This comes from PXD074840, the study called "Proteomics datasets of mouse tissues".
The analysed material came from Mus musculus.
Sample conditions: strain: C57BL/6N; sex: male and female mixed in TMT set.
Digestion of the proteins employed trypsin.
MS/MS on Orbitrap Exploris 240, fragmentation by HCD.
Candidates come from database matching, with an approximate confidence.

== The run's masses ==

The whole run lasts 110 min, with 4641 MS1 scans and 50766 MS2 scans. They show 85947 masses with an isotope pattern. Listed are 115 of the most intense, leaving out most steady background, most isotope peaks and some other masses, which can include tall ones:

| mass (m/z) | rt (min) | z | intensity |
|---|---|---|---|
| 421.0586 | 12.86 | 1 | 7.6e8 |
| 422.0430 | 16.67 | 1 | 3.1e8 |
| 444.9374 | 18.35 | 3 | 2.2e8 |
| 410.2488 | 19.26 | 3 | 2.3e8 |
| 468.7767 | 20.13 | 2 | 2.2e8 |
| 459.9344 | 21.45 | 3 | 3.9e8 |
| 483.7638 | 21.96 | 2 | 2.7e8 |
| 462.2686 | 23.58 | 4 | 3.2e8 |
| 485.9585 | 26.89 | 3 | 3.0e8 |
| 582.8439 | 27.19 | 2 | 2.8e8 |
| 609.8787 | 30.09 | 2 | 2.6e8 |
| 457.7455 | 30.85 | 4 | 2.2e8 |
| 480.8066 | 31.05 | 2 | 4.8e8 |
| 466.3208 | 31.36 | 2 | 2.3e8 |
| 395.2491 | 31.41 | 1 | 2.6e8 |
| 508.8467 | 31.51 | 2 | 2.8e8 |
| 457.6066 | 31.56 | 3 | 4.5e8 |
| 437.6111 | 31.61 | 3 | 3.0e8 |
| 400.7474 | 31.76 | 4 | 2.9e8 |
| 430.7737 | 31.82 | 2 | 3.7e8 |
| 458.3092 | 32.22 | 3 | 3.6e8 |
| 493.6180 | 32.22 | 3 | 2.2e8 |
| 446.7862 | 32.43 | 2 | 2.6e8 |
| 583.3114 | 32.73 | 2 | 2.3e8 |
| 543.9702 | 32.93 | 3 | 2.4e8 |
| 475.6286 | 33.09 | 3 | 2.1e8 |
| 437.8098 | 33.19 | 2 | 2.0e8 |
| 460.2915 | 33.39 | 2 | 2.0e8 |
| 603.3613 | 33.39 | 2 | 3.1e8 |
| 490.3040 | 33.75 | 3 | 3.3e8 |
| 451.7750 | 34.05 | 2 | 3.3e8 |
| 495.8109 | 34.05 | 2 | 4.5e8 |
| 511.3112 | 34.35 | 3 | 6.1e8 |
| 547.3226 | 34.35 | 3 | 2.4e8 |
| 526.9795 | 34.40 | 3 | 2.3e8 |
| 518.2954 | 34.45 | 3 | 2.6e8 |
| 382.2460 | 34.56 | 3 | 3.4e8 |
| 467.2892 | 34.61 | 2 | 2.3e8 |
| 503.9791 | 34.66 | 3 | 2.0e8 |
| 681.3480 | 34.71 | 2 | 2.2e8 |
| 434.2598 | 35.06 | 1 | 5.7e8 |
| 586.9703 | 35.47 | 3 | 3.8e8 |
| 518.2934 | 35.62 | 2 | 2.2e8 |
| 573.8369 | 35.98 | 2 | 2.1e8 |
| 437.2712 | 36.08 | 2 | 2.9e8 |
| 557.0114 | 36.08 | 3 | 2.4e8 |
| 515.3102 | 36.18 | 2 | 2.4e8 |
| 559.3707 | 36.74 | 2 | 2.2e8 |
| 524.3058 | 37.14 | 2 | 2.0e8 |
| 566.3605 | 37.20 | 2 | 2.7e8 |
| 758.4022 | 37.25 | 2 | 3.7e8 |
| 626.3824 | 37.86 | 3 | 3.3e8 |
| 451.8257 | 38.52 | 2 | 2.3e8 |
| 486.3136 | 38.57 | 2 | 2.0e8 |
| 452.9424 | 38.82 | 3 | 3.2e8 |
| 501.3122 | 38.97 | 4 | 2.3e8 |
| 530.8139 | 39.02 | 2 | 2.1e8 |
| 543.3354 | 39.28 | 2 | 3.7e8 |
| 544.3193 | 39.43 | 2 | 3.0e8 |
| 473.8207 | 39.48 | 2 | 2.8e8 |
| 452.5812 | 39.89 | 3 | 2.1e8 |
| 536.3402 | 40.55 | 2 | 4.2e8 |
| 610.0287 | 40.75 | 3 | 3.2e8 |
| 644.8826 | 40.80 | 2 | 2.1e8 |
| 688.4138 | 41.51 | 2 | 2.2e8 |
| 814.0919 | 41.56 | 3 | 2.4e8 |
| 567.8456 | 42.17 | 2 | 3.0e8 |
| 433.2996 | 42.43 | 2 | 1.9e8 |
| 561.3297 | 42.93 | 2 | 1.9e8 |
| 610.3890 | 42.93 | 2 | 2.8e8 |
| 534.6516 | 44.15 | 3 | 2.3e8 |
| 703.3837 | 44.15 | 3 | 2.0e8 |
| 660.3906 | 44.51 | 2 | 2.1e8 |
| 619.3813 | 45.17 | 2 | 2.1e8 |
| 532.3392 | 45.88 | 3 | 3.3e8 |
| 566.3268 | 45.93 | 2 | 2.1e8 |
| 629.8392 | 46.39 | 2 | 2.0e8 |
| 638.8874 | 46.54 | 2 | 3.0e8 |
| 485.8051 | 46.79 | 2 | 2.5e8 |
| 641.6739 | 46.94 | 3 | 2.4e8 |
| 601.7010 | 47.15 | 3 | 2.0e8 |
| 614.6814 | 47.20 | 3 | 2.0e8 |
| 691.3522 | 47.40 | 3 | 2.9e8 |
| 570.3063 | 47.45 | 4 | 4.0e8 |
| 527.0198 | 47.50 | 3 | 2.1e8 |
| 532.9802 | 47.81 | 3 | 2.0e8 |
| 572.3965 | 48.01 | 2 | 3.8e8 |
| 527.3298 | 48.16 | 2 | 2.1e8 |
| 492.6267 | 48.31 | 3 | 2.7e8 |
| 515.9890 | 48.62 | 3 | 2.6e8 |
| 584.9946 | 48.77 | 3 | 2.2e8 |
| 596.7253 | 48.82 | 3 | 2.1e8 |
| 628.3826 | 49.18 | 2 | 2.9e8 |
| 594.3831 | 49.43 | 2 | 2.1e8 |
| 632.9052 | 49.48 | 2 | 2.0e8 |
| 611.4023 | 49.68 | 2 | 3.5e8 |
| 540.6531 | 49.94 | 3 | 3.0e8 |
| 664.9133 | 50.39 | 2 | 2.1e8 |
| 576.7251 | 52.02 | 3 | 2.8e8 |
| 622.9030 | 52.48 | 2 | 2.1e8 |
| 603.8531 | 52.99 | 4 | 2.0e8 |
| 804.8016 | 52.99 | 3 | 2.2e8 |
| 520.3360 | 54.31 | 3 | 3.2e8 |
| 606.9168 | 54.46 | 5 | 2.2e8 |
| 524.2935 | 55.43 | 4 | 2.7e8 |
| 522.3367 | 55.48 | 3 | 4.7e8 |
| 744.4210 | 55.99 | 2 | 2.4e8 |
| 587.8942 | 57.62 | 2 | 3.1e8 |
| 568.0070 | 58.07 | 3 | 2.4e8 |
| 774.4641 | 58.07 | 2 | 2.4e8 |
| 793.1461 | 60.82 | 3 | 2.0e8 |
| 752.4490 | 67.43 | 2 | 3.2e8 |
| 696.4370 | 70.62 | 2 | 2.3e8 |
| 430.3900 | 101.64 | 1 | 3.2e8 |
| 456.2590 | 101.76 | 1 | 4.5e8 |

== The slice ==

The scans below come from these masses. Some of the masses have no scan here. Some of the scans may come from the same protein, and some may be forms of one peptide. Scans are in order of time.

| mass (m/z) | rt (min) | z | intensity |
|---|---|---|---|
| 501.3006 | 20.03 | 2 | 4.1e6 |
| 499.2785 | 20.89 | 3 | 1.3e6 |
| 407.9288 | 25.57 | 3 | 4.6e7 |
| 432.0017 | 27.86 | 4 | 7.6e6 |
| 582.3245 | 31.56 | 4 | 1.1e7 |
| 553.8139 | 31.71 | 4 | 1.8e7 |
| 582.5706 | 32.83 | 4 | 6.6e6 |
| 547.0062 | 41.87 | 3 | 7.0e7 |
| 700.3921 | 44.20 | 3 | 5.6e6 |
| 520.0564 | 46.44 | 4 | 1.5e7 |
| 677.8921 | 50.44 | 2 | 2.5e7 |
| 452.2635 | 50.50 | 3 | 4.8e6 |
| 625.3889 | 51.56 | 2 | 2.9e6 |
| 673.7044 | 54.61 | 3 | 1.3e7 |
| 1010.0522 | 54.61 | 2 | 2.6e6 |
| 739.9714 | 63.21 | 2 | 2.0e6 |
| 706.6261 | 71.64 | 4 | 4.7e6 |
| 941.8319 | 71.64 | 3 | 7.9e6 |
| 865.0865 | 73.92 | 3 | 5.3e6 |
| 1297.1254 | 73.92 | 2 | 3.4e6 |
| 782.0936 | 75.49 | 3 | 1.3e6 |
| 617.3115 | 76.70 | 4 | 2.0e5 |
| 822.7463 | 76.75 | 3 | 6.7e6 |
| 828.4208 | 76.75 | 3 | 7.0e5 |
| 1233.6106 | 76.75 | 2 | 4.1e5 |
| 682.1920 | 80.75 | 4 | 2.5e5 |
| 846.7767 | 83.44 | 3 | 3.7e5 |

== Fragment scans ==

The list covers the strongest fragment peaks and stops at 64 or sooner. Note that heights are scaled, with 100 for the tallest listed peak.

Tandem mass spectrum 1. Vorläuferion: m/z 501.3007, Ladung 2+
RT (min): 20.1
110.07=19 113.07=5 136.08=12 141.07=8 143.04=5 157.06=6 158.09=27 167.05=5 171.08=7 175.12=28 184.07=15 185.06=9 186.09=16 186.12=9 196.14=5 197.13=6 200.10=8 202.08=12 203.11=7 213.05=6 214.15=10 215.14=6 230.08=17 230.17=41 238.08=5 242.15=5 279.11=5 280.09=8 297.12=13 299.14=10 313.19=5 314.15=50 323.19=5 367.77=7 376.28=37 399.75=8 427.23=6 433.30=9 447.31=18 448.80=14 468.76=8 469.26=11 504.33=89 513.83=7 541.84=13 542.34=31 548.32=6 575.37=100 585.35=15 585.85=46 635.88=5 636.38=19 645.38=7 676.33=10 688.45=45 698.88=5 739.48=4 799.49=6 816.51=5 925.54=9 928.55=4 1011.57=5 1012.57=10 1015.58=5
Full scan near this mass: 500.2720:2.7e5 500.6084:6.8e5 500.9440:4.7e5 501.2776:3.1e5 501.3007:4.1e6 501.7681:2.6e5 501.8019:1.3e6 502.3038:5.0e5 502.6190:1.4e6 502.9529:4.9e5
Call: NAQLAGAK[TMT6plex]
Confidence in the match: 0.99
Annotated peaks: a2 (158.09), b2 (186.09), AQ internal (200.10), QL-CO internal (214.15), cleaved tag (230.17), QL internal (242.15), b3-NH3 (297.12), AQL internal (313.19), b3 (314.15), y1 (376.28), b4 (427.23), y2 (447.31), y3 (504.33), y4 (575.37), y5 (688.45), y6-NH3 (799.49), y6 (816.51)

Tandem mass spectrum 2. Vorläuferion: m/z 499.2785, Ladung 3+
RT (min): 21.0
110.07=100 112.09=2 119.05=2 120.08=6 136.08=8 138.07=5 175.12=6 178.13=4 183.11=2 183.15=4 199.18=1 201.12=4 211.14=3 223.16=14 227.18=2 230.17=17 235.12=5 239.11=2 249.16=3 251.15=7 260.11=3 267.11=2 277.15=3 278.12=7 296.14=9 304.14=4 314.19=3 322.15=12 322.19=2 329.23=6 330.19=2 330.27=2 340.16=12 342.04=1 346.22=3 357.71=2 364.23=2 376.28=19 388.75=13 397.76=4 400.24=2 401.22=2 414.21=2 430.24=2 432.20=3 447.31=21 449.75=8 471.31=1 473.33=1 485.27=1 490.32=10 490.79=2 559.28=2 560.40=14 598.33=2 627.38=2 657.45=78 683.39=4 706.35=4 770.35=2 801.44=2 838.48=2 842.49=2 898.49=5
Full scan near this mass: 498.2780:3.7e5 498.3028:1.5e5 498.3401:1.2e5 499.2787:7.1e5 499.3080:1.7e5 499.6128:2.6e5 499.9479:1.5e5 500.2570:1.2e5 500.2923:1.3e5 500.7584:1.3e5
Call: HIIYAPSSHNK[TMT6plex]
Confidence in the match: 0.99
Annotated peaks: H immonium (110.07), Y immonium (136.08), a2 (223.16), cleaved tag (230.17), b2 (251.15), y3++ (314.19), b3-H2O (346.22), y4++ (357.71), b3 (364.23), y1 (376.28), y5++ (401.22), y6++ (449.75), y7++ (485.27), y2 (490.32), b5 (598.33), y3 (627.38), y5 (801.44), y6 (898.49)

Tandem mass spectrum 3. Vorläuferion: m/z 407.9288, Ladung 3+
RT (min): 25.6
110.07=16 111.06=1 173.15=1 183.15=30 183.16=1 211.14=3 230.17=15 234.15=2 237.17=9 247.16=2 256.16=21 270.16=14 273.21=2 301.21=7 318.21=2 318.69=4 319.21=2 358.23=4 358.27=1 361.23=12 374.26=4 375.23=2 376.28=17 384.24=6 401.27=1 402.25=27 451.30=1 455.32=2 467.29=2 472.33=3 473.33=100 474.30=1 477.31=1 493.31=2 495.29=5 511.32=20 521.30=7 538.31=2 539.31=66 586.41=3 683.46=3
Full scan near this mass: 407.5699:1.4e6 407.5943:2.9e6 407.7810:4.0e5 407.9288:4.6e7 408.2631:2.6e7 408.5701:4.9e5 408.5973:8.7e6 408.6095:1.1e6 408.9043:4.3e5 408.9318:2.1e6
Call: [TMT6plex]-ATHPLPK[TMT6plex]
Confidence in the match: 0.99
Annotated peaks: H immonium (110.07), PL-CO internal (183.15), PL internal (211.14), cleaved tag (230.17), y2++ (237.17), b3++ (270.16), a1 (273.21), b1 (301.21), b4++ (318.69), y1-H2O (358.27), a2 (374.26), b5++ (375.23), y1 (376.28), b2-H2O (384.24), b2 (402.25), y2-H2O (455.32), y2 (473.33), a3 (511.32), b3-H2O (521.30), b3 (539.31), y3 (586.41), y4 (683.46)

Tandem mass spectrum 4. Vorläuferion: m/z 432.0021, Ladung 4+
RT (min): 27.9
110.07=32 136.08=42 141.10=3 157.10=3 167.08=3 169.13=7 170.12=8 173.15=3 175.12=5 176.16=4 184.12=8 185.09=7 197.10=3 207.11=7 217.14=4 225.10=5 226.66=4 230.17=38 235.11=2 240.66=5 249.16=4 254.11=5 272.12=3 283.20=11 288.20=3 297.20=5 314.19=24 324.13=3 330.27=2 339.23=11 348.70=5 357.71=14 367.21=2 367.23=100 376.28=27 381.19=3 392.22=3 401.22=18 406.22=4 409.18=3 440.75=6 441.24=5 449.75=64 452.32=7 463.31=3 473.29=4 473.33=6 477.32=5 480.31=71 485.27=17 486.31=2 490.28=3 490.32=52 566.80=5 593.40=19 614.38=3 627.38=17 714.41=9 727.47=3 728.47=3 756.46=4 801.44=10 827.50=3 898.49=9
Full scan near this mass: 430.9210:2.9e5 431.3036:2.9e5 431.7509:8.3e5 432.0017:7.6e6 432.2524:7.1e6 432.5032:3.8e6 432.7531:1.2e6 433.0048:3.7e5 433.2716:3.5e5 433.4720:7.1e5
Relative to scan 2, the neutral mass is about 229.17 Da heavier. Recurring here: that scan's y3, y3++, y4++, y5, y5++, y6, y6++ and y7++. Moved by the same mass: scan 2's b2 to 480.31, b3 to 593.40, b5 to 827.50.
Call: [TMT6plex]-HIIYAPSSHNK[TMT6plex]
Confidence in the match: 0.99
Annotated peaks: H immonium (110.07), Y immonium (136.08), PS-CO internal (157.10), PS-H2O internal (167.08), b1++ (184.12), PS internal (185.09), SH-CO internal (197.10), YA-CO internal (207.11), SH internal (225.10), cleaved tag (230.17), YA internal (235.11), b2++ (240.66), PSS-H2O internal (254.11), PSS internal (272.12), b3++ (297.20), y3++ (314.19), a1 (339.23), y4-H2O++ (348.70), y4++ (357.71), b1 (367.23), y1 (376.28), y5-H2O++ (392.22), y5++ (401.22), PSSH internal (409.18), y6-H2O++ (440.75), y6-NH3++ (441.24), y6++ (449.75), a2 (452.32), y2-NH3 (473.29), b2 (480.31), y7++ (485.27), y2 (490.32), y8++ (566.80), b3 (593.40), y3 (627.38), y4 (714.41), a4 (728.47), b4 (756.46), y5 (801.44), b5 (827.50), y6 (898.49)

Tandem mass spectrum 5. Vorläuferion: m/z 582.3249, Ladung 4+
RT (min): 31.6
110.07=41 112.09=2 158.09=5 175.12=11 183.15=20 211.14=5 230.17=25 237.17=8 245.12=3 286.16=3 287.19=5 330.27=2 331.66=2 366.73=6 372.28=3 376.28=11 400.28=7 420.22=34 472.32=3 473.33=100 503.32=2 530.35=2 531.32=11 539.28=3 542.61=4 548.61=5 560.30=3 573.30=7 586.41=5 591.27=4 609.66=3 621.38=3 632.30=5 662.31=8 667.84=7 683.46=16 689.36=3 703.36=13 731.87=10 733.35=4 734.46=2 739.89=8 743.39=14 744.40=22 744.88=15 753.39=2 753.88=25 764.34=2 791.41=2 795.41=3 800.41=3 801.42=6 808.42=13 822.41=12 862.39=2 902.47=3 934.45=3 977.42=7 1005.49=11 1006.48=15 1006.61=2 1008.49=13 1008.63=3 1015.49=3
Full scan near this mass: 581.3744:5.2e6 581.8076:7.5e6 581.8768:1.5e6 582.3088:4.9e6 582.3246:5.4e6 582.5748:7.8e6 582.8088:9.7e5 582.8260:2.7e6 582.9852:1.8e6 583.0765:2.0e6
Against scan 3, the neutral mass is about 1104.51 Da heavier. The peaks in common include that scan's y1, y2, y2++, y3 and y4. Shifted by that mass, divided by the ion's charge: that scan's b3++ to 822.41 (b11++ here).
Call: [TMT6plex]-NSC[Carbamidomethyl]AAEDK[TMT6plex]ATHPLPK[TMT6plex]
Confidence in the match: 0.99
Annotated peaks: H immonium (110.07), PL-CO internal (183.15), PL internal (211.14), cleaved tag (230.17), y2++ (237.17), y1 (376.28), y2 (473.33), K[TMT6plex]AT internal (530.35), b11+++ (548.61), y3 (586.41), b3 (591.27), b4 (662.31), b8++ (667.84), y4 (683.46), b9++ (703.36), b5 (733.35), b10-H2O++ (744.88), b10++ (753.88), b11++ (822.41), b6 (862.39), b7 (977.42)

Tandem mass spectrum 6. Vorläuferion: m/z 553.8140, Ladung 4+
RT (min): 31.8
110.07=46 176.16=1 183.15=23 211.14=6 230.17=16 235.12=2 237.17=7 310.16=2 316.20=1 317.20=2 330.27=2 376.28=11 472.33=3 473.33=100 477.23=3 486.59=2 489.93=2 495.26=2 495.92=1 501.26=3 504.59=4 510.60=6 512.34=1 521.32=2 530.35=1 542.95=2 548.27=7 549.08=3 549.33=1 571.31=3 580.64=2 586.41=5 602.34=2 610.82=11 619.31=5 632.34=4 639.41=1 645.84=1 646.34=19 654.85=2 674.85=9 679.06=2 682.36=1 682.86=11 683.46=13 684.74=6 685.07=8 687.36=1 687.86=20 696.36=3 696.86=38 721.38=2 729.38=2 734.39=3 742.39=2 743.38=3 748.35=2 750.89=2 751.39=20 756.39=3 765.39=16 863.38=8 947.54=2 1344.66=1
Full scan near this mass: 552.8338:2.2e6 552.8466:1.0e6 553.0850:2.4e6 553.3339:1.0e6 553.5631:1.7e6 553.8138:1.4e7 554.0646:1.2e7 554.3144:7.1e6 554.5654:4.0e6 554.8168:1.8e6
Against scan 5, this peptide measures about 114.04 Da lighter. The peaks in common include that scan's y1, y2, y2++, y3 and y4. Moved by the same mass: that scan's b3 to 477.23 (b2 here), b4 to 548.27 (b3 here), b5 to 619.31 (b4 here), b6 to 748.35 (b5 here), b7 to 863.38 (b6 here).
Call: [TMT6plex]-SC[Carbamidomethyl]AAEDK[TMT6plex]ATHPLPK[TMT6plex]
Confidence in the match: 0.99
Annotated peaks: H immonium (110.07), PL-CO internal (183.15), PL internal (211.14), cleaved tag (230.17), HP internal (235.12), y2++ (237.17), b1 (317.20), y1 (376.28), y2 (473.33), b2 (477.23), b10+++ (510.60), K[TMT6plex]AT-H2O internal (512.34), K[TMT6plex]AT internal (530.35), b11+++ (542.95), b3 (548.27), b12+++ (580.64), y3 (586.41), EDK[TMT6plex] internal (602.34), b7++ (610.82), b4 (619.31), b8++ (646.34), y4 (683.46), b9-H2O++ (687.86), b9++ (696.86), b5 (748.35), b10-H2O++ (756.39), b10++ (765.39), b6 (863.38)

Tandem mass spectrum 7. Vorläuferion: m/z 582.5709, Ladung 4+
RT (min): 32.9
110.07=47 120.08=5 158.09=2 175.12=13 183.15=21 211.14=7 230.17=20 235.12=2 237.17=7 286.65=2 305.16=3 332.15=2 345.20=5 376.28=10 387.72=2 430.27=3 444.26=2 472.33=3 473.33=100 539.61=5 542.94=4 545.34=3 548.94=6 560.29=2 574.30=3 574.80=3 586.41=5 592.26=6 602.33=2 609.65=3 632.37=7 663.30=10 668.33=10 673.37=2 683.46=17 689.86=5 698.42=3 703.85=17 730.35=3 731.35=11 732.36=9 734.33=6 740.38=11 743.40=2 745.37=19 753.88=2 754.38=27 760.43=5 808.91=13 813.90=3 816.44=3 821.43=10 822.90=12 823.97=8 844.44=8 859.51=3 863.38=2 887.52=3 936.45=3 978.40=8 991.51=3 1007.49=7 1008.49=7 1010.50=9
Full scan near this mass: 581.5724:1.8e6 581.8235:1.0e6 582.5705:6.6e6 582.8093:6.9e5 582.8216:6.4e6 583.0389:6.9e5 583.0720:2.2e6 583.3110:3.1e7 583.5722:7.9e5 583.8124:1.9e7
Compared with scan 5, this peptide measures about 0.98 Da heavier. Shared peaks include scan 5's y1, y2, y2++, y3 and y4. Moved by the same mass: scan 5's b3 to 592.26, b4 to 663.30, b5 to 734.33, b6 to 863.38, b7 to 978.40.
Call: [TMT6plex]-N[Deamidated]SC[Carbamidomethyl]AAEDK[TMT6plex]ATHPLPK[TMT6plex]
Confidence in the match: 0.99
Annotated peaks: H immonium (110.07), PL-CO internal (183.15), PL internal (211.14), cleaved tag (230.17), HP internal (235.12), y2++ (237.17), b1 (345.20), y1 (376.28), y2 (473.33), b11+++ (548.94), y3 (586.41), b3 (592.26), EDK[TMT6plex] internal (602.33), b4 (663.30), b8++ (668.33), AEDK[TMT6plex] internal (673.37), y4 (683.46), b9++ (703.85), b5 (734.33), b10-H2O++ (745.37), b10++ (754.38), b11-H2O++ (813.90), b11++ (822.90), y12-H2O++ (859.51), b6 (863.38), b7 (978.40)

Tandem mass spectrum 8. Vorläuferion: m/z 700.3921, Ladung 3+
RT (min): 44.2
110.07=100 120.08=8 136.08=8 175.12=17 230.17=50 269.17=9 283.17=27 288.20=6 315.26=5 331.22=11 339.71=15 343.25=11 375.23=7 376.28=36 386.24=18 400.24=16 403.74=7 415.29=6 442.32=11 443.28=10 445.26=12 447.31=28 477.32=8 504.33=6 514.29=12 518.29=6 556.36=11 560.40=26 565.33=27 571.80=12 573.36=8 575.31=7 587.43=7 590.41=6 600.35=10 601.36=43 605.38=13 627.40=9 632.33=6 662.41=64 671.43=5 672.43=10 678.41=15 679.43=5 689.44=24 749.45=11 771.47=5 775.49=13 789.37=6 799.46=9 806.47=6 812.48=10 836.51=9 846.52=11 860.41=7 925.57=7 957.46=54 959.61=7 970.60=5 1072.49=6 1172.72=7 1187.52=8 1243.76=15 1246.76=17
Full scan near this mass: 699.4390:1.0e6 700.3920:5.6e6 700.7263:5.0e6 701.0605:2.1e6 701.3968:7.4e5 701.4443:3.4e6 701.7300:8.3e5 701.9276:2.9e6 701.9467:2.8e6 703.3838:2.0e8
Call: [TMT6plex]-TPHLAGTQNNFELAK[TMT6plex]
Confidence in the match: 0.99
Annotated peaks: H immonium (110.07), F immonium (120.08), cleaved tag (230.17), b3++ (283.17), b1 (331.22), b4++ (339.71), b5++ (375.23), y1 (376.28), b6++ (403.74), b7-H2O++ (445.26), y2 (447.31), b8++ (518.29), y3 (560.40), b3 (565.33), b9++ (575.31), b10++ (632.33), y4-H2O (671.43), b4 (678.41), y4 (689.44), b5 (749.45), b6 (806.47), y5 (836.51)

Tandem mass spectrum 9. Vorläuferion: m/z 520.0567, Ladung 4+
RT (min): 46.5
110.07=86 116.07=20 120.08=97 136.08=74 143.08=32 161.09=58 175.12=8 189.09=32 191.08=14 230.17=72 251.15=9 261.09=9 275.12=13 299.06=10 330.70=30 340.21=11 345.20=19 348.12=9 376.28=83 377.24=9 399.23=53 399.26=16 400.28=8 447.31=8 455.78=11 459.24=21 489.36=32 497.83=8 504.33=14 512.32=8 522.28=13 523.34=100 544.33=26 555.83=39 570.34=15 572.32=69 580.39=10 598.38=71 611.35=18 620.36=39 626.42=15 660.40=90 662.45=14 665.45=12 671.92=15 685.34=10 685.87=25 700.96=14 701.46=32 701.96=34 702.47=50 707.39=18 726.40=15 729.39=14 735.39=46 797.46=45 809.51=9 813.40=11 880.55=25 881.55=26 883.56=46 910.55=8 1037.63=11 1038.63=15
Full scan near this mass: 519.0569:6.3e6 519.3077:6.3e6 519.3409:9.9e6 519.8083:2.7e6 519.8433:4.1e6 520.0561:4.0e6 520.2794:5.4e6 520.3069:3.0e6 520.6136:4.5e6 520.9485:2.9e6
Call: [TMT6plex]-N[Deamidated]GGLYFPK[TMT6plex]DHLK[TMT6plex]
Confidence in the match: 0.99
Annotated peaks: H immonium (110.07), F immonium (120.08), Y immonium (136.08), cleaved tag (230.17), b1 (345.20), y1 (376.28), y6+++ (399.26), b3 (459.24), y2 (489.36), a4 (544.33), PK[TMT6plex]D internal (570.34), b4 (572.32), y6++ (598.38), y3 (626.42), y7++ (671.92), a5 (707.39), b9++ (726.40), b5 (735.39)

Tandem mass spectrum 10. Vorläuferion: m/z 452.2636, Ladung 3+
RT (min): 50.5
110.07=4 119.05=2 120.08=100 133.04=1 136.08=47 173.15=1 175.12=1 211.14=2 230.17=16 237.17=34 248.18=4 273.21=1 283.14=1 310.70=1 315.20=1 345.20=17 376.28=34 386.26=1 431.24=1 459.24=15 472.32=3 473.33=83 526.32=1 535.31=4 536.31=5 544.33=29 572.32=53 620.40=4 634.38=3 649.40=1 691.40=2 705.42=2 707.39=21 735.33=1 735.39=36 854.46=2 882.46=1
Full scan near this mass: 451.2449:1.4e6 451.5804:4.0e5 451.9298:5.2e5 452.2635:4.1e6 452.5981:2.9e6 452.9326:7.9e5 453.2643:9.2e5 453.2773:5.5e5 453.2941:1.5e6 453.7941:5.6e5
Relative to scan 9, the neutral mass is about 722.43 Da lighter. Recurring here: scan 9's b1, b3, b4, b5 and y1. Shifted by that mass, divided by the ion's charge: scan 9's y6++ to 237.17 (y2++ here), y7++ to 310.70 (y3++ here).
Call: [TMT6plex]-N[Deamidated]GGLYFPK[TMT6plex]
Confidence in the match: 0.99
Annotated peaks: F immonium (120.08), Y immonium (136.08), cleaved tag (230.17), y2++ (237.17), y3++ (310.70), b1 (345.20), y1 (376.28), a3 (431.24), b3 (459.24), y2 (473.33), a4 (544.33), b4 (572.32), y3 (620.40), a5 (707.39), b5 (735.39), a6 (854.46), b6 (882.46)

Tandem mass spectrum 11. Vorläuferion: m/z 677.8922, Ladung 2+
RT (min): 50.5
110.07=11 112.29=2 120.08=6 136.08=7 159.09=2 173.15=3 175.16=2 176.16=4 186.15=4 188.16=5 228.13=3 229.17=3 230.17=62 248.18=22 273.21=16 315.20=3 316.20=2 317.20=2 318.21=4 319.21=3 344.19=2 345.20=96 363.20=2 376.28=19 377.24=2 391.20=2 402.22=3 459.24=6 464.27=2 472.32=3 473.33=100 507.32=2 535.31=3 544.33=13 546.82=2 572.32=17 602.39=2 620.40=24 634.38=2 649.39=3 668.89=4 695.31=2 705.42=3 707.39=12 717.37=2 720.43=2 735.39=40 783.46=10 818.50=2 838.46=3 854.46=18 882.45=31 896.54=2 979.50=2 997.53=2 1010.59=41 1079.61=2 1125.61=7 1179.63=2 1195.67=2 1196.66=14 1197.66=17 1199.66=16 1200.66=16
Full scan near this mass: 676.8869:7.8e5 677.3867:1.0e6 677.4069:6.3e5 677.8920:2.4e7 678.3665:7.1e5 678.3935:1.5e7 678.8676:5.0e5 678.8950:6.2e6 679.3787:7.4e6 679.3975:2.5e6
Same neutral mass as scan 10, in a different charge state and at about the same time. Shared peaks include that scan's b1, b3, b4, b5, b6, y1, y2 and y3.
Call: [TMT6plex]-N[Deamidated]GGLYFPK[TMT6plex]
Confidence in the match: 0.99
Annotated peaks: F immonium (120.08), Y immonium (136.08), GGL internal (228.13), cleaved tag (230.17), a1 (317.20), b1 (345.20), y1 (376.28), GGLY internal (391.20), b2 (402.22), b3 (459.24), y2 (473.33), a4 (544.33), b4 (572.32), y3-H2O (602.39), y3 (620.40), precursor-H2O++ (668.89), a5 (707.39), b5-H2O (717.37), b5 (735.39), y4 (783.46), a6 (854.46), b6 (882.45), y5 (896.54), b7 (979.50), y7 (1010.59)

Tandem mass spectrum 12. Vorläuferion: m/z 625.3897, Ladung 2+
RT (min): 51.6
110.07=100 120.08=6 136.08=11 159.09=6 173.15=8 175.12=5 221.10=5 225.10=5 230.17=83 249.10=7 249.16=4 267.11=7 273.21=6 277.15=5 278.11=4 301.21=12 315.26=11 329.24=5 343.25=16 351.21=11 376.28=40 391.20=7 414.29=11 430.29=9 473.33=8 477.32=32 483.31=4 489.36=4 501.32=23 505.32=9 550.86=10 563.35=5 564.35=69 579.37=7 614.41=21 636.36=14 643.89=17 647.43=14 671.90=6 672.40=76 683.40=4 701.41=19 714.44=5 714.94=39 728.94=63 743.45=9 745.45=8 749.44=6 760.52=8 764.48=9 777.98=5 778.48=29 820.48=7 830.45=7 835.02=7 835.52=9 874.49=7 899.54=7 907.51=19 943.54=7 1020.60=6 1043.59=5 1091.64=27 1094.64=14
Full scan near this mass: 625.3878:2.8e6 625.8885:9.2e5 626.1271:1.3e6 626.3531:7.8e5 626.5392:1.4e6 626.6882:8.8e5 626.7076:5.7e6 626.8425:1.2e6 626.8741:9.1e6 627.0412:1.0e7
Call: IYNVIGTLK[TMT6plex]
Confidence in the match: 0.85
Competing matches: none of these (0.15)
Annotated peaks: Y immonium (136.08), cleaved tag (230.17), a2 (249.16), b2 (277.15), y1 (376.28), b3 (391.20), y2 (489.36), y4 (647.43), y5 (760.52)

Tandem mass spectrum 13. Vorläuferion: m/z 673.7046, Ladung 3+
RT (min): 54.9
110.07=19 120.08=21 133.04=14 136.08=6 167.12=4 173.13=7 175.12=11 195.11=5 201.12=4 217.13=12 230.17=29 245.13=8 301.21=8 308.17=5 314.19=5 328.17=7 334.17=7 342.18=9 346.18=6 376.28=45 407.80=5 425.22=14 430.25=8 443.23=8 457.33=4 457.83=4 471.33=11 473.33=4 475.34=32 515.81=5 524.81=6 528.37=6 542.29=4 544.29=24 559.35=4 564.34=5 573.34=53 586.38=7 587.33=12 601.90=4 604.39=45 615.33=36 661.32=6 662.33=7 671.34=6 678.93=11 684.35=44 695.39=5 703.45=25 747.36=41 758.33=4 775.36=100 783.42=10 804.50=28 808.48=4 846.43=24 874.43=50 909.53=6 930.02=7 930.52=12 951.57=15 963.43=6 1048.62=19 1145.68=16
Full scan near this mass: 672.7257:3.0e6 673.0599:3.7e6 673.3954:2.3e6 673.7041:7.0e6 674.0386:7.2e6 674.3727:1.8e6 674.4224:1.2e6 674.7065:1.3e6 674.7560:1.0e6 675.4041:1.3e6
Call: [TMT6plex]-AENAC[Carbamidomethyl]VPPFTVEVK[TMT6plex]
Confidence in the match: 0.99
Annotated peaks: F immonium (120.08), C(cam) immonium (133.04), PP-CO internal (167.12), TV-CO internal (173.13), PP internal (195.11), TV internal (201.12), PF-CO internal (217.13), cleaved tag (230.17), PF internal (245.13), b1 (301.21), PFT-H2O internal (328.17), PPF internal (342.18), PFT internal (346.18), y1 (376.28), b2 (430.25), PPFT internal (443.23), y2-H2O (457.33), y2 (475.34), y7-H2O++ (515.81), y7++ (524.81), PPFTV internal (542.29), b3 (544.29), y8-H2O++ (564.34), y8++ (573.34), y3-H2O (586.38), a4 (587.33), y3 (604.39), b4 (615.33), PPFTVE internal (671.34), y4 (703.45), a5 (747.36), b5-NH3 (758.33), b5 (775.36), y5 (804.50), a6 (846.43), b6 (874.43), y6 (951.57), y7 (1048.62), y8 (1145.68)

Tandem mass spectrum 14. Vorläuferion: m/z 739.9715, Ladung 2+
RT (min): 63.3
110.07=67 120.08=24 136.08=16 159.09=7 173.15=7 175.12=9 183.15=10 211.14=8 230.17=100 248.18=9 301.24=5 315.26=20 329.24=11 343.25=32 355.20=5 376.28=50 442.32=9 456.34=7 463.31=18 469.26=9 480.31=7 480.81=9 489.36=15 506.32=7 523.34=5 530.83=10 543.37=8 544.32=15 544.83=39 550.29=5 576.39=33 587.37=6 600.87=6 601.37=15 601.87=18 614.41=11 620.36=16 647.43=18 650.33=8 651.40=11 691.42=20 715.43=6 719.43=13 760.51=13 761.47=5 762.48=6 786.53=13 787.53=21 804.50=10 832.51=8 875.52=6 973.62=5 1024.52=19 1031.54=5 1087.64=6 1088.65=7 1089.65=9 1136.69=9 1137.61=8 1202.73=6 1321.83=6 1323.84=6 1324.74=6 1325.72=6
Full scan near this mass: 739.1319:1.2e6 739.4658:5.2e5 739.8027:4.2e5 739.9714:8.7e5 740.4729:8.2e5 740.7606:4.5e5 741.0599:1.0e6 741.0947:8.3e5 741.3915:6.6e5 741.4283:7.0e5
Relative to scan 12, this peptide measures about 229.16 Da heavier. Recurring here: scan 12's y1, y2, y4 and y5. Shifted by that mass: scan 12's b2 to 506.32, b3 to 620.36.
Call: [TMT6plex]-IYNVIGTLK[TMT6plex]
Confidence in the match: 0.99
Annotated peaks: Y immonium (136.08), cleaved tag (230.17), a1 (315.26), b1 (343.25), y1 (376.28), y2 (489.36), b2 (506.32), b3 (620.36), y4 (647.43), b4 (719.43), y5 (760.51), b5 (832.51), y7 (973.62), y8 (1136.69)
Likely interfering peptide: [TMT6plex]-VITAFNDGLNHLDSLK[TMT6plex] (3+, m/z 739.09): b2 (442.32), b3 (543.37), y3 (576.39), b4 (614.41), y4 (691.42), b5 (761.47), y5 (804.50), b6 (875.52)

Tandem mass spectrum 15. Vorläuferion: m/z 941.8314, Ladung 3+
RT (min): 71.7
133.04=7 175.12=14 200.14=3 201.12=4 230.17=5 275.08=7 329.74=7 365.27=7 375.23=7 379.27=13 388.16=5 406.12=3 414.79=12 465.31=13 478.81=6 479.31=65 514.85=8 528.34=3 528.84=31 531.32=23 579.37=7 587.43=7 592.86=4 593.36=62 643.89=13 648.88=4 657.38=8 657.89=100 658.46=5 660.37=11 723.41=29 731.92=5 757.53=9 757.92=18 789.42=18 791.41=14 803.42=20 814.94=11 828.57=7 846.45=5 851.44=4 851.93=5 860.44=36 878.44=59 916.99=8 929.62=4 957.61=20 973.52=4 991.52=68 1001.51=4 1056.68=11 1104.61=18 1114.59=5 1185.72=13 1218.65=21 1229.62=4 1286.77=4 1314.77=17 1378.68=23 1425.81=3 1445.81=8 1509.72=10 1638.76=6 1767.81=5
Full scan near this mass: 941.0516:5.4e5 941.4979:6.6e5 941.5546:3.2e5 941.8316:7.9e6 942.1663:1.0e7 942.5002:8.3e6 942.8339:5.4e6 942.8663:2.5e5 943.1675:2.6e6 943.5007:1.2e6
Call: [TMT6plex]-K[TMT6plex]AVAEVEEMC[Carbamidomethyl]NILSMEGVTVR
Confidence in the match: 0.99
Annotated peaks: C(cam) immonium (133.04), y1 (175.12), LS internal (201.12), cleaved tag (230.17), C[Carbamidomethyl]N internal (275.08), b2++ (329.74), y3 (375.23), b3++ (379.27), C[Carbamidomethyl]NI internal (388.16), MC[Carbamidomethyl]N internal (406.12), b4++ (414.79), b5++ (479.31), b6++ (528.84), y5 (531.32), b1 (587.43), b7++ (593.36), b8-H2O++ (648.88), b8++ (657.89), y6 (660.37), b9++ (723.41), b3 (757.53), y7 (791.41), b10++ (803.42), b4 (828.57), b11-H2O++ (851.44), b11-NH3++ (851.93), b11++ (860.44), y8 (878.44), b12++ (916.99), a5 (929.62), b5 (957.61), y9 (991.52), b6 (1056.68), y10 (1104.61), b7 (1185.72), y11 (1218.65), a8 (1286.77), b8 (1314.77), y12 (1378.68), b9 (1445.81), y13 (1509.72), y14 (1638.76), y15 (1767.81)

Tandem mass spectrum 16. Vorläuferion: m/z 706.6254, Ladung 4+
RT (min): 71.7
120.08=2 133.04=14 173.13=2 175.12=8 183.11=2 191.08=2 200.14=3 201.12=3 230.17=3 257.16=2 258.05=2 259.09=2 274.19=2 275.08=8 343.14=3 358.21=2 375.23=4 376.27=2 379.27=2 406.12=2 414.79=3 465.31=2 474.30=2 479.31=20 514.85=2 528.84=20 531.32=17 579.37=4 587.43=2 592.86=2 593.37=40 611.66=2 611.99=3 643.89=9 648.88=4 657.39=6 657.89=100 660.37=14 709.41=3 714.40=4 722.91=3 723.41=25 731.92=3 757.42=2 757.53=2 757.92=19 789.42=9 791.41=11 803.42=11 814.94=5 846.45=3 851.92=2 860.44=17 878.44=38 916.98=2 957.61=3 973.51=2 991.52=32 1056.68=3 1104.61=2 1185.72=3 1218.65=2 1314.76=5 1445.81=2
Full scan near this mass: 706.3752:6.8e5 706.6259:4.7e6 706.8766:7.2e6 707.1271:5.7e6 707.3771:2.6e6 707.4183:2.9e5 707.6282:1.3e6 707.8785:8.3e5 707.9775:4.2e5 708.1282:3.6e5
Same neutral mass as scan 15, in a different charge state and at about the same time. The peaks in common include scan 15's y3, y5, y6, y7, y8, y9, y10 and y11.
Call: [TMT6plex]-K[TMT6plex]AVAEVEEMC[Carbamidomethyl]NILSMEGVTVR
Confidence in the match: 0.99
Annotated peaks: C(cam) immonium (133.04), LS-CO internal (173.13), y1 (175.12), LS-H2O internal (183.11), LS internal (201.12), cleaved tag (230.17), y2-NH3 (257.16), EE internal (259.09), y2 (274.19), C[Carbamidomethyl]N internal (275.08), y3-NH3 (358.21), y3 (375.23), b3++ (379.27), MC[Carbamidomethyl]N internal (406.12), b4++ (414.79), y4 (474.30), b5++ (479.31), b6++ (528.84), y5 (531.32), b1 (587.43), b7++ (593.37), b8-H2O++ (648.88), b8++ (657.89), y6 (660.37), b9-H2O++ (714.40), b9++ (723.41), b3 (757.53), y7 (791.41), b10++ (803.42), b11-NH3++ (851.92), b11++ (860.44), y8 (878.44), b12++ (916.98), b5 (957.61), y9 (991.52), b6 (1056.68), y10 (1104.61), b7 (1185.72), y11 (1218.65), b8 (1314.76), b9 (1445.81)

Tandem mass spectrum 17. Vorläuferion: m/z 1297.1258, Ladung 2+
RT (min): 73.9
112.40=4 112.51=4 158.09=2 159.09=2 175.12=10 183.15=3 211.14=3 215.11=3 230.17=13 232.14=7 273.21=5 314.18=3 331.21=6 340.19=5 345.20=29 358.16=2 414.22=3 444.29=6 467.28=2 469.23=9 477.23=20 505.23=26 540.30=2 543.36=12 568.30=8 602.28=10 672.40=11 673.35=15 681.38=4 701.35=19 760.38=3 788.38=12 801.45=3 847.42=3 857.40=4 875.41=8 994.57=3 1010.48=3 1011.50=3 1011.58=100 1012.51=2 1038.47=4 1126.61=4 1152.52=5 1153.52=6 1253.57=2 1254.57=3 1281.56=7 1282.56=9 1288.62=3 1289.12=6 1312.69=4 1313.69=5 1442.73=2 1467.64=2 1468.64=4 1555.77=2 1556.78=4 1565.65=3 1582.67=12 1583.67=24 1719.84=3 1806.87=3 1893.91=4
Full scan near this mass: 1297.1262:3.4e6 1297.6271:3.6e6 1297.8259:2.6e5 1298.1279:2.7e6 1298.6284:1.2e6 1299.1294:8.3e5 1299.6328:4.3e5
Call: [TMT6plex]-DC[Carbamidomethyl]PVSSYNEWDPLEEVIVGR
Confidence in the match: 0.99
Annotated peaks: y1-NH3 (158.09), W immonium (159.09), y1 (175.12), PL-CO internal (183.15), PL internal (211.14), y2-NH3 (215.11), cleaved tag (230.17), y2 (232.14), y3-NH3 (314.18), y3 (331.21), PLE internal (340.19), b1 (345.20), EEV internal (358.16), y4 (444.29), PLEE internal (469.23), a2 (477.23), b2 (505.23), y5 (543.36), PLEEV internal (568.30), b3 (602.28), y6 (672.40), a4 (673.35), PLEEVI internal (681.38), b4 (701.35), a5 (760.38), b5 (788.38), y7 (801.45), a6 (847.42), b6-H2O (857.40), b6 (875.41), a7 (1010.48), y9 (1011.58), b7 (1038.47), y10 (1126.61), b8 (1152.52), b8 M+1 (1153.52), a9 (1253.57), a9 M+1 (1254.57), b9 (1281.56), b9 M+1 (1282.56), precursor-NH3++ (1288.62), precursor-NH3++ M+1 (1289.12), y11 (1312.69), y11 M+1 (1313.69), b10 (1467.64), b10 M+1 (1468.64), y13 (1555.77), y13 M+1 (1556.78), b11-NH3 (1565.65), b11 (1582.67)

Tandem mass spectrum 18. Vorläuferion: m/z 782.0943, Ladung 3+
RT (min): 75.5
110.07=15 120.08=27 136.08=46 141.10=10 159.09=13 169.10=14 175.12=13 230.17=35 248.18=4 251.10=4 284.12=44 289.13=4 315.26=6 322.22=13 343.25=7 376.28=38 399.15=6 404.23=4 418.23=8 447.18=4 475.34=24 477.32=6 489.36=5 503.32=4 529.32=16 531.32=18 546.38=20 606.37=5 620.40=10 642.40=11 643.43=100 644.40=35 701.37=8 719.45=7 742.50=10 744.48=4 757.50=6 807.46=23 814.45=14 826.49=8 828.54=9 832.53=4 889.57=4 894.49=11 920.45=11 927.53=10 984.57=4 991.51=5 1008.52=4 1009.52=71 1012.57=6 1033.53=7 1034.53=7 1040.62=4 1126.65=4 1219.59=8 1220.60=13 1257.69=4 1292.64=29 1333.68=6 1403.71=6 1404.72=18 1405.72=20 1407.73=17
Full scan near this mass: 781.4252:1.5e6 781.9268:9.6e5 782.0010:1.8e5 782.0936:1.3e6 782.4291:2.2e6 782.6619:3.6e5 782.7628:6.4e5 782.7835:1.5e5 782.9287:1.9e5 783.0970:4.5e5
Call: [TMT6plex]-GMILYSDPADYFVPAVK[TMT6plex]
Confidence in the match: 0.99
Annotated peaks: F immonium (120.08), Y immonium (136.08), PA-CO internal (141.10), PA internal (169.10), cleaved tag (230.17), YS internal (251.10), DPA internal (284.12), y4++ (322.22), y1 (376.28), DPAD internal (399.15), b2 (418.23), y2 (475.34), a3 (503.32), b3 (531.32), y3 (546.38), y4 (643.43), b4 (644.40), y5 (742.50), b5 (807.46), y6 (889.57), b6 (894.49), b7-H2O (991.51), b7 (1009.52), b10 (1292.64)
Likely interfering peptide: [TMT6plex]-LGELPSWIMMR (2+, m/z 781.43): y1 (175.12), b3 (529.32), b4 (642.40), b6 (826.49), y7 (920.45), b7 (1012.57), y8 (1033.53), y10 (1219.59)

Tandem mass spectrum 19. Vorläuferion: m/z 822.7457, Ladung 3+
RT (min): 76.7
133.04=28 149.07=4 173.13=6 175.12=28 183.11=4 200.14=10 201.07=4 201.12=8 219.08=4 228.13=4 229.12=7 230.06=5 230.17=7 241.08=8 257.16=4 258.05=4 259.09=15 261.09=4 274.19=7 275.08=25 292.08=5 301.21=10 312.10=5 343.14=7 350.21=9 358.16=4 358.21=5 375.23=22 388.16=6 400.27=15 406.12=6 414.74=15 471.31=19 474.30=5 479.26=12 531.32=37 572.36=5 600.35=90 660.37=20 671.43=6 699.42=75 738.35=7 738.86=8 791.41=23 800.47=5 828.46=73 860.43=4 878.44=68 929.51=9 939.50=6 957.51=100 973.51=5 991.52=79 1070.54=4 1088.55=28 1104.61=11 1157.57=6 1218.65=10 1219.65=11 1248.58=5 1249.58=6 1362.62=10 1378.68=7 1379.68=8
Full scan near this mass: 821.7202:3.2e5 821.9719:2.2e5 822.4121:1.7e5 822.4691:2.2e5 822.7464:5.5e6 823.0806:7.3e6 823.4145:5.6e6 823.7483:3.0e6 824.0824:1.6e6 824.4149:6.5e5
Relative to scan 15, this peptide measures about 357.26 Da lighter. Recurring here: scan 15's y5, y6, y7, y8, y9, y10, y11 and y12. Shifted by that mass: that scan's b3 to 400.27 (b2 here), b4 to 471.31 (b3 here), b5 to 600.35 (b4 here), b6 to 699.42 (b5 here), b7 to 828.46 (b6 here).
Call: [TMT6plex]-AVAEVEEMC[Carbamidomethyl]NILSMEGVTVR
Confidence in the match: 0.99
Annotated peaks: C(cam) immonium (133.04), LS-CO internal (173.13), y1 (175.12), LS-H2O internal (183.11), NI-CO internal (200.14), SM-H2O internal (201.07), LS internal (201.12), SM internal (219.08), NI internal (228.13), EV internal (229.12), cleaved tag (230.17), EE-H2O internal (241.08), y2-NH3 (257.16), EE internal (259.09), EM internal (261.09), y2 (274.19), C[Carbamidomethyl]N internal (275.08), MC[Carbamidomethyl] internal (292.08), b1 (301.21), EVE internal (358.16), y3-NH3 (358.21), y3 (375.23), C[Carbamidomethyl]NI internal (388.16), b2 (400.27), MC[Carbamidomethyl]N internal (406.12), b3 (471.31), y4 (474.30), y5 (531.32), a4 (572.36), b4 (600.35), y6 (660.37), a5 (671.43), b5 (699.42), y7 (791.41), a6 (800.47), b6 (828.46), y8-H2O (860.43), y8 (878.44), a7 (929.51), b7-H2O (939.50), b7 (957.51), y9-H2O (973.51), y9 (991.52), b8-H2O (1070.54), b8 (1088.55), y10 (1104.61), y11 (1218.65), y11 M+1 (1219.65), b9 (1248.58), b9 M+1 (1249.58), b10 (1362.62), y12 (1378.68), y12 M+1 (1379.68)

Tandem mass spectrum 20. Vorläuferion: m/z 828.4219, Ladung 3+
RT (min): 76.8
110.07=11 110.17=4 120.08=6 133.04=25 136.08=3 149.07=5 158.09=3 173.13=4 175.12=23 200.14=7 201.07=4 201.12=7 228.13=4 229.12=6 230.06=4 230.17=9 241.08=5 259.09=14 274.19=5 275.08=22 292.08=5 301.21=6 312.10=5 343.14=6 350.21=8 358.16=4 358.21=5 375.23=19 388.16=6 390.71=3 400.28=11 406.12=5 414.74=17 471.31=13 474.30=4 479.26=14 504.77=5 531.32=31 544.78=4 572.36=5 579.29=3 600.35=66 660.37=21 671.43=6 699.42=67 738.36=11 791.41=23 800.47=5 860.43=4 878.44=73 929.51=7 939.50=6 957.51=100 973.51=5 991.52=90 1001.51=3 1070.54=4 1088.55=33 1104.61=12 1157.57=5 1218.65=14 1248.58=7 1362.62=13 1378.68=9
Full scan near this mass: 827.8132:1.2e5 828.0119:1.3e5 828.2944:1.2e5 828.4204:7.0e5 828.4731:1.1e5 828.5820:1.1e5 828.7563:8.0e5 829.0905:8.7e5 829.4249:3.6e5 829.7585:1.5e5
Call: [TMT6plex]-AVAEVEEM[Oxidation]C[Carbamidomethyl]NILSMEGVTVR via the M+1 peak
Confidence in the match: 0.90
Annotated peaks: C(cam) immonium (133.04), y1-NH3 (158.09), LS-CO internal (173.13), y1 (175.12), NI-CO internal (200.14), LS internal (201.12), NI internal (228.13), EV internal (229.12), cleaved tag (230.17), EE-H2O internal (241.08), EE internal (259.09), y2 (274.19), C[Carbamidomethyl]N internal (275.08), b1 (301.21), EVE internal (358.16), y3-NH3 (358.21), y3 (375.23), C[Carbamidomethyl]NI internal (388.16), b2 (400.28), b3 (471.31), y4 (474.30), y5 (531.32), a4 (572.36), b4 (600.35), y6 (660.37), a5 (671.43), b5 (699.42), y7 (791.41), y8-H2O (860.43), y8 (878.44), a7 (929.51), b7-H2O (939.50), b7 (957.51), y9-H2O (973.51), y9 (991.52), y10 (1104.61), y11 (1218.65), y12 (1378.68)

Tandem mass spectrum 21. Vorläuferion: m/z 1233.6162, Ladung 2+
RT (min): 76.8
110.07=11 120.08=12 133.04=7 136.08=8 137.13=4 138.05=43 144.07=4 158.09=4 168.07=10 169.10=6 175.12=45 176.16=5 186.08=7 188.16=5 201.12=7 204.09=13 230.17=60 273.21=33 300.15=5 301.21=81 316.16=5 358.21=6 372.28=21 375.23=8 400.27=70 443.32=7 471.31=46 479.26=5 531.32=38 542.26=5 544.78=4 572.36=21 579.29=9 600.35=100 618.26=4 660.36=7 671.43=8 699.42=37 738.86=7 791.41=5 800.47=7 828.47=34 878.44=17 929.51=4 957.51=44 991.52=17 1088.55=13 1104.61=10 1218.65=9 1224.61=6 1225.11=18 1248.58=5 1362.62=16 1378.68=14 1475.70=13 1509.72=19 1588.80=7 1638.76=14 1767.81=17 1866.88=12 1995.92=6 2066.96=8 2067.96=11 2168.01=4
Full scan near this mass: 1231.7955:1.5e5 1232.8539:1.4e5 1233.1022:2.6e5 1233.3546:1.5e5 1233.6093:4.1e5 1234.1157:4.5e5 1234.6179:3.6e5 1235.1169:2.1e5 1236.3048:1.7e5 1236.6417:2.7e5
The same neutral mass as scan 19, at another charge and at about the same time. Shared peaks include that scan's y5, y6, y7, y8, y9, y10, y11 and y12.
Call: [TMT6plex]-AVAEVEEMC[Carbamidomethyl]NILSMEGVTVR
Confidence in the match: 0.99
Annotated peaks: C(cam) immonium (133.04), y1-NH3 (158.09), y1 (175.12), LS internal (201.12), cleaved tag (230.17), a1 (273.21), VAE internal (300.15), b1 (301.21), y3-NH3 (358.21), a2 (372.28), y3 (375.23), b2 (400.27), a3 (443.32), b3 (471.31), y5 (531.32), a4 (572.36), b4 (600.35), y6 (660.36), a5 (671.43), b5 (699.42), y7 (791.41), a6 (800.47), b6 (828.47), y8 (878.44), a7 (929.51), b7 (957.51), y9 (991.52), b8 (1088.55), y10 (1104.61), y11 (1218.65), precursor-H2O++ (1224.61), b9 (1248.58), b10 (1362.62), y12 (1378.68), b11 (1475.70), y13 (1509.72), b12 (1588.80), y14 (1638.76), y15 (1767.81), y16 (1866.88), y17 (1995.92), y18 (2066.96), y18 M+1 (2067.96)

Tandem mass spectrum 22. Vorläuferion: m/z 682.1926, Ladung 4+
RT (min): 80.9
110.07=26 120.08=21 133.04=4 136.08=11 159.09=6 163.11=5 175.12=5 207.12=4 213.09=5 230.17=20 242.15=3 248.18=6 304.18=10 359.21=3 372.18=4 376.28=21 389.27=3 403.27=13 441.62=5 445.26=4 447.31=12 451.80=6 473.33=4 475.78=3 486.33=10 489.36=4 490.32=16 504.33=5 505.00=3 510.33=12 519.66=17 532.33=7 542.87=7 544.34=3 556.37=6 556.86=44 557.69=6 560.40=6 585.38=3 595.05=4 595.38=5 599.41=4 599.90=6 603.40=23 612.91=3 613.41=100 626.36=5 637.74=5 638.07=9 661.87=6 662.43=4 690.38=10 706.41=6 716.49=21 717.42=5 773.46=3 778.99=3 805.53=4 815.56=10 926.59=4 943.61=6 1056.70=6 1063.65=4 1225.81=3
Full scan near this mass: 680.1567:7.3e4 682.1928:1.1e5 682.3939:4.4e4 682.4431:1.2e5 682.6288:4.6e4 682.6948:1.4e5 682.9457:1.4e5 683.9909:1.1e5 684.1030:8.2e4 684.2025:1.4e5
Call: [TMT6plex]-FK[TMT6plex]APPILPPHLLQVILNK[TMT6plex]
Confidence in the match: 0.99
Annotated peaks: H immonium (110.07), F immonium (120.08), cleaved tag (230.17), LQ internal (242.15), y1 (376.28), b3++ (403.27), LPPH internal (445.26), b4++ (451.80), y2 (490.32), b10+++ (519.66), b6++ (556.86), b12+++ (595.05), b12+++ M+1 (595.38), y3 (603.40), b7++ (613.41), b13+++ (637.74), b13+++ M+1 (638.07), y4 (716.49), b10++ (778.99), b3 (805.53), y5 (815.56), y6-NH3 (926.59), y6 (943.61), y7 (1056.70), b7 (1225.81)

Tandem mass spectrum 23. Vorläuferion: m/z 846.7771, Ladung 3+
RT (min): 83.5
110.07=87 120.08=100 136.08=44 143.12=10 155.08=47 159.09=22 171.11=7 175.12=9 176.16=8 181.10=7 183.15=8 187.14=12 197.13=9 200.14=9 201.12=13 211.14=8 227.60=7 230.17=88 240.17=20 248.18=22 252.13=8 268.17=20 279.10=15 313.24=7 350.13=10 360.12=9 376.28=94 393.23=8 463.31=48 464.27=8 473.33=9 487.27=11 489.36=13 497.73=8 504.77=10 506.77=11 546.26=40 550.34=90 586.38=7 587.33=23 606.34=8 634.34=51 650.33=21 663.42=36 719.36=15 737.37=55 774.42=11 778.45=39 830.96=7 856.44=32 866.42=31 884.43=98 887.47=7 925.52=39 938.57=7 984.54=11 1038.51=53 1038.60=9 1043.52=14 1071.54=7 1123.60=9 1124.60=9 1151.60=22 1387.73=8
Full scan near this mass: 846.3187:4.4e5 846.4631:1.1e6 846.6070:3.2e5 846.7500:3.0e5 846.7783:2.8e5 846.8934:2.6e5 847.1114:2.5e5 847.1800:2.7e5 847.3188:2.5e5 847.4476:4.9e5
Call: [TMT6plex]-YAGESFPGIYDALFDISSK[TMT6plex]
Confidence in the match: 0.99
Annotated peaks: F immonium (120.08), Y immonium (136.08), GI-CO internal (143.12), PG internal (155.08), GI internal (171.11), IS internal (201.12), cleaved tag (230.17), PGI internal (268.17), YD internal (279.10), YDA internal (350.13), y1 (376.28), b1 (393.23), y2 (463.31), b2 (464.27), PGIYD internal (546.26), y3 (550.34), b4 (650.33), y4 (663.42), b5-H2O (719.36), b5 (737.37), y5 (778.45), a6 (856.44), b6-H2O (866.42), b6 (884.43), y6 (925.52), b8 (1038.51), y7 (1038.60), a9 (1123.60), a9 M+1 (1124.60), b9 (1151.60), y10 (1387.73)

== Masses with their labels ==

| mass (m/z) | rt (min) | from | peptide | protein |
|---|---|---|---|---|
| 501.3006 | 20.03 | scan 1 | NAQLAGAK[TMT6plex] | Folh1 |
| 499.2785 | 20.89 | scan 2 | HIIYAPSSHNK[TMT6plex] | Folh1 |
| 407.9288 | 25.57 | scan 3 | [TMT6plex]-ATHPLPK[TMT6plex] | Gatm |
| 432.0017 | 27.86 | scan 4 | [TMT6plex]-HIIYAPSSHNK[TMT6plex] | Folh1 |
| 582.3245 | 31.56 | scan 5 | [TMT6plex]-NSC[Carbamidomethyl]AAEDK[TMT6plex]ATHPLPK[TMT6plex] | Gatm |
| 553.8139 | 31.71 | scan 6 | [TMT6plex]-SC[Carbamidomethyl]AAEDK[TMT6plex]ATHPLPK[TMT6plex] | Gatm |
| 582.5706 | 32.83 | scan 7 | [TMT6plex]-N[Deamidated]SC[Carbamidomethyl]AAEDK[TMT6plex]ATHPLPK[TMT6plex] | Gatm |
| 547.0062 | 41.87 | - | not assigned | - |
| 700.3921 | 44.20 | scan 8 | [TMT6plex]-TPHLAGTQNNFELAK[TMT6plex] | Folh1 |
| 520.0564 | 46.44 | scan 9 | [TMT6plex]-N[Deamidated]GGLYFPK[TMT6plex]DHLK[TMT6plex] | Gatm |
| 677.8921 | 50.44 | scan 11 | [TMT6plex]-N[Deamidated]GGLYFPK[TMT6plex] | Gatm |
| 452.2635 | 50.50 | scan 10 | [TMT6plex]-N[Deamidated]GGLYFPK[TMT6plex] | Gatm |
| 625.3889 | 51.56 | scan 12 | IYNVIGTLK[TMT6plex] | Folh1 |
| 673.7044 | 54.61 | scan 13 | [TMT6plex]-AENAC[Carbamidomethyl]VPPFTVEVK[TMT6plex] | Gatm |
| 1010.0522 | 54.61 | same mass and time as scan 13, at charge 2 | [TMT6plex]-AENAC[Carbamidomethyl]VPPFTVEVK[TMT6plex] | Gatm |
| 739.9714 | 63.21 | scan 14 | [TMT6plex]-IYNVIGTLK[TMT6plex] | Folh1 |
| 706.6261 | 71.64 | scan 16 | [TMT6plex]-K[TMT6plex]AVAEVEEMC[Carbamidomethyl]NILSMEGVTVR | Gatm |
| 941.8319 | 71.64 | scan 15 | [TMT6plex]-K[TMT6plex]AVAEVEEMC[Carbamidomethyl]NILSMEGVTVR | Gatm |
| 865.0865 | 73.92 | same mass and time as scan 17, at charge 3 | [TMT6plex]-DC[Carbamidomethyl]PVSSYNEWDPLEEVIVGR | Gatm |
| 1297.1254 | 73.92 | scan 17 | [TMT6plex]-DC[Carbamidomethyl]PVSSYNEWDPLEEVIVGR | Gatm |
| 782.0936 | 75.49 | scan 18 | [TMT6plex]-GMILYSDPADYFVPAVK[TMT6plex] | Folh1 |
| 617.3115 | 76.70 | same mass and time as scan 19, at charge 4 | [TMT6plex]-AVAEVEEMC[Carbamidomethyl]NILSMEGVTVR | Gatm |
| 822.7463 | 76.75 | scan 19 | [TMT6plex]-AVAEVEEMC[Carbamidomethyl]NILSMEGVTVR | Gatm |
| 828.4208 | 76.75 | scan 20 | [TMT6plex]-AVAEVEEM[Oxidation]C[Carbamidomethyl]NILSMEGVTVR via the M+1 peak | Gatm |
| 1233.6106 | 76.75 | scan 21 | [TMT6plex]-AVAEVEEMC[Carbamidomethyl]NILSMEGVTVR | Gatm |
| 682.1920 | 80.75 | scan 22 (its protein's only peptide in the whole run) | [TMT6plex]-FK[TMT6plex]APPILPPHLLQVILNK[TMT6plex] | Prkab1 (rests on one peptide) |
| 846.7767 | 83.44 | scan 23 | [TMT6plex]-YAGESFPGIYDALFDISSK[TMT6plex] | Folh1 |

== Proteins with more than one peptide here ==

- Scans 1, 2, 4, 8, 12, 14, 18 and 23: 6 peptides of Glutamate carboxypeptidase 2 (Folh1, O35409). These scans cover residues 82-96, 218-242, 357-365 and 691-720 of its 752 residues.
- Scans 3, 5, 6, 7, 9, 10, 11, 13, 15, 16, 17, 19, 20 and 21: 9 peptides of Glycine amidinotransferase, mitochondrial (Gatm, Q9D964). These scans cover residues 48-96 and 110-142 of its 423 residues.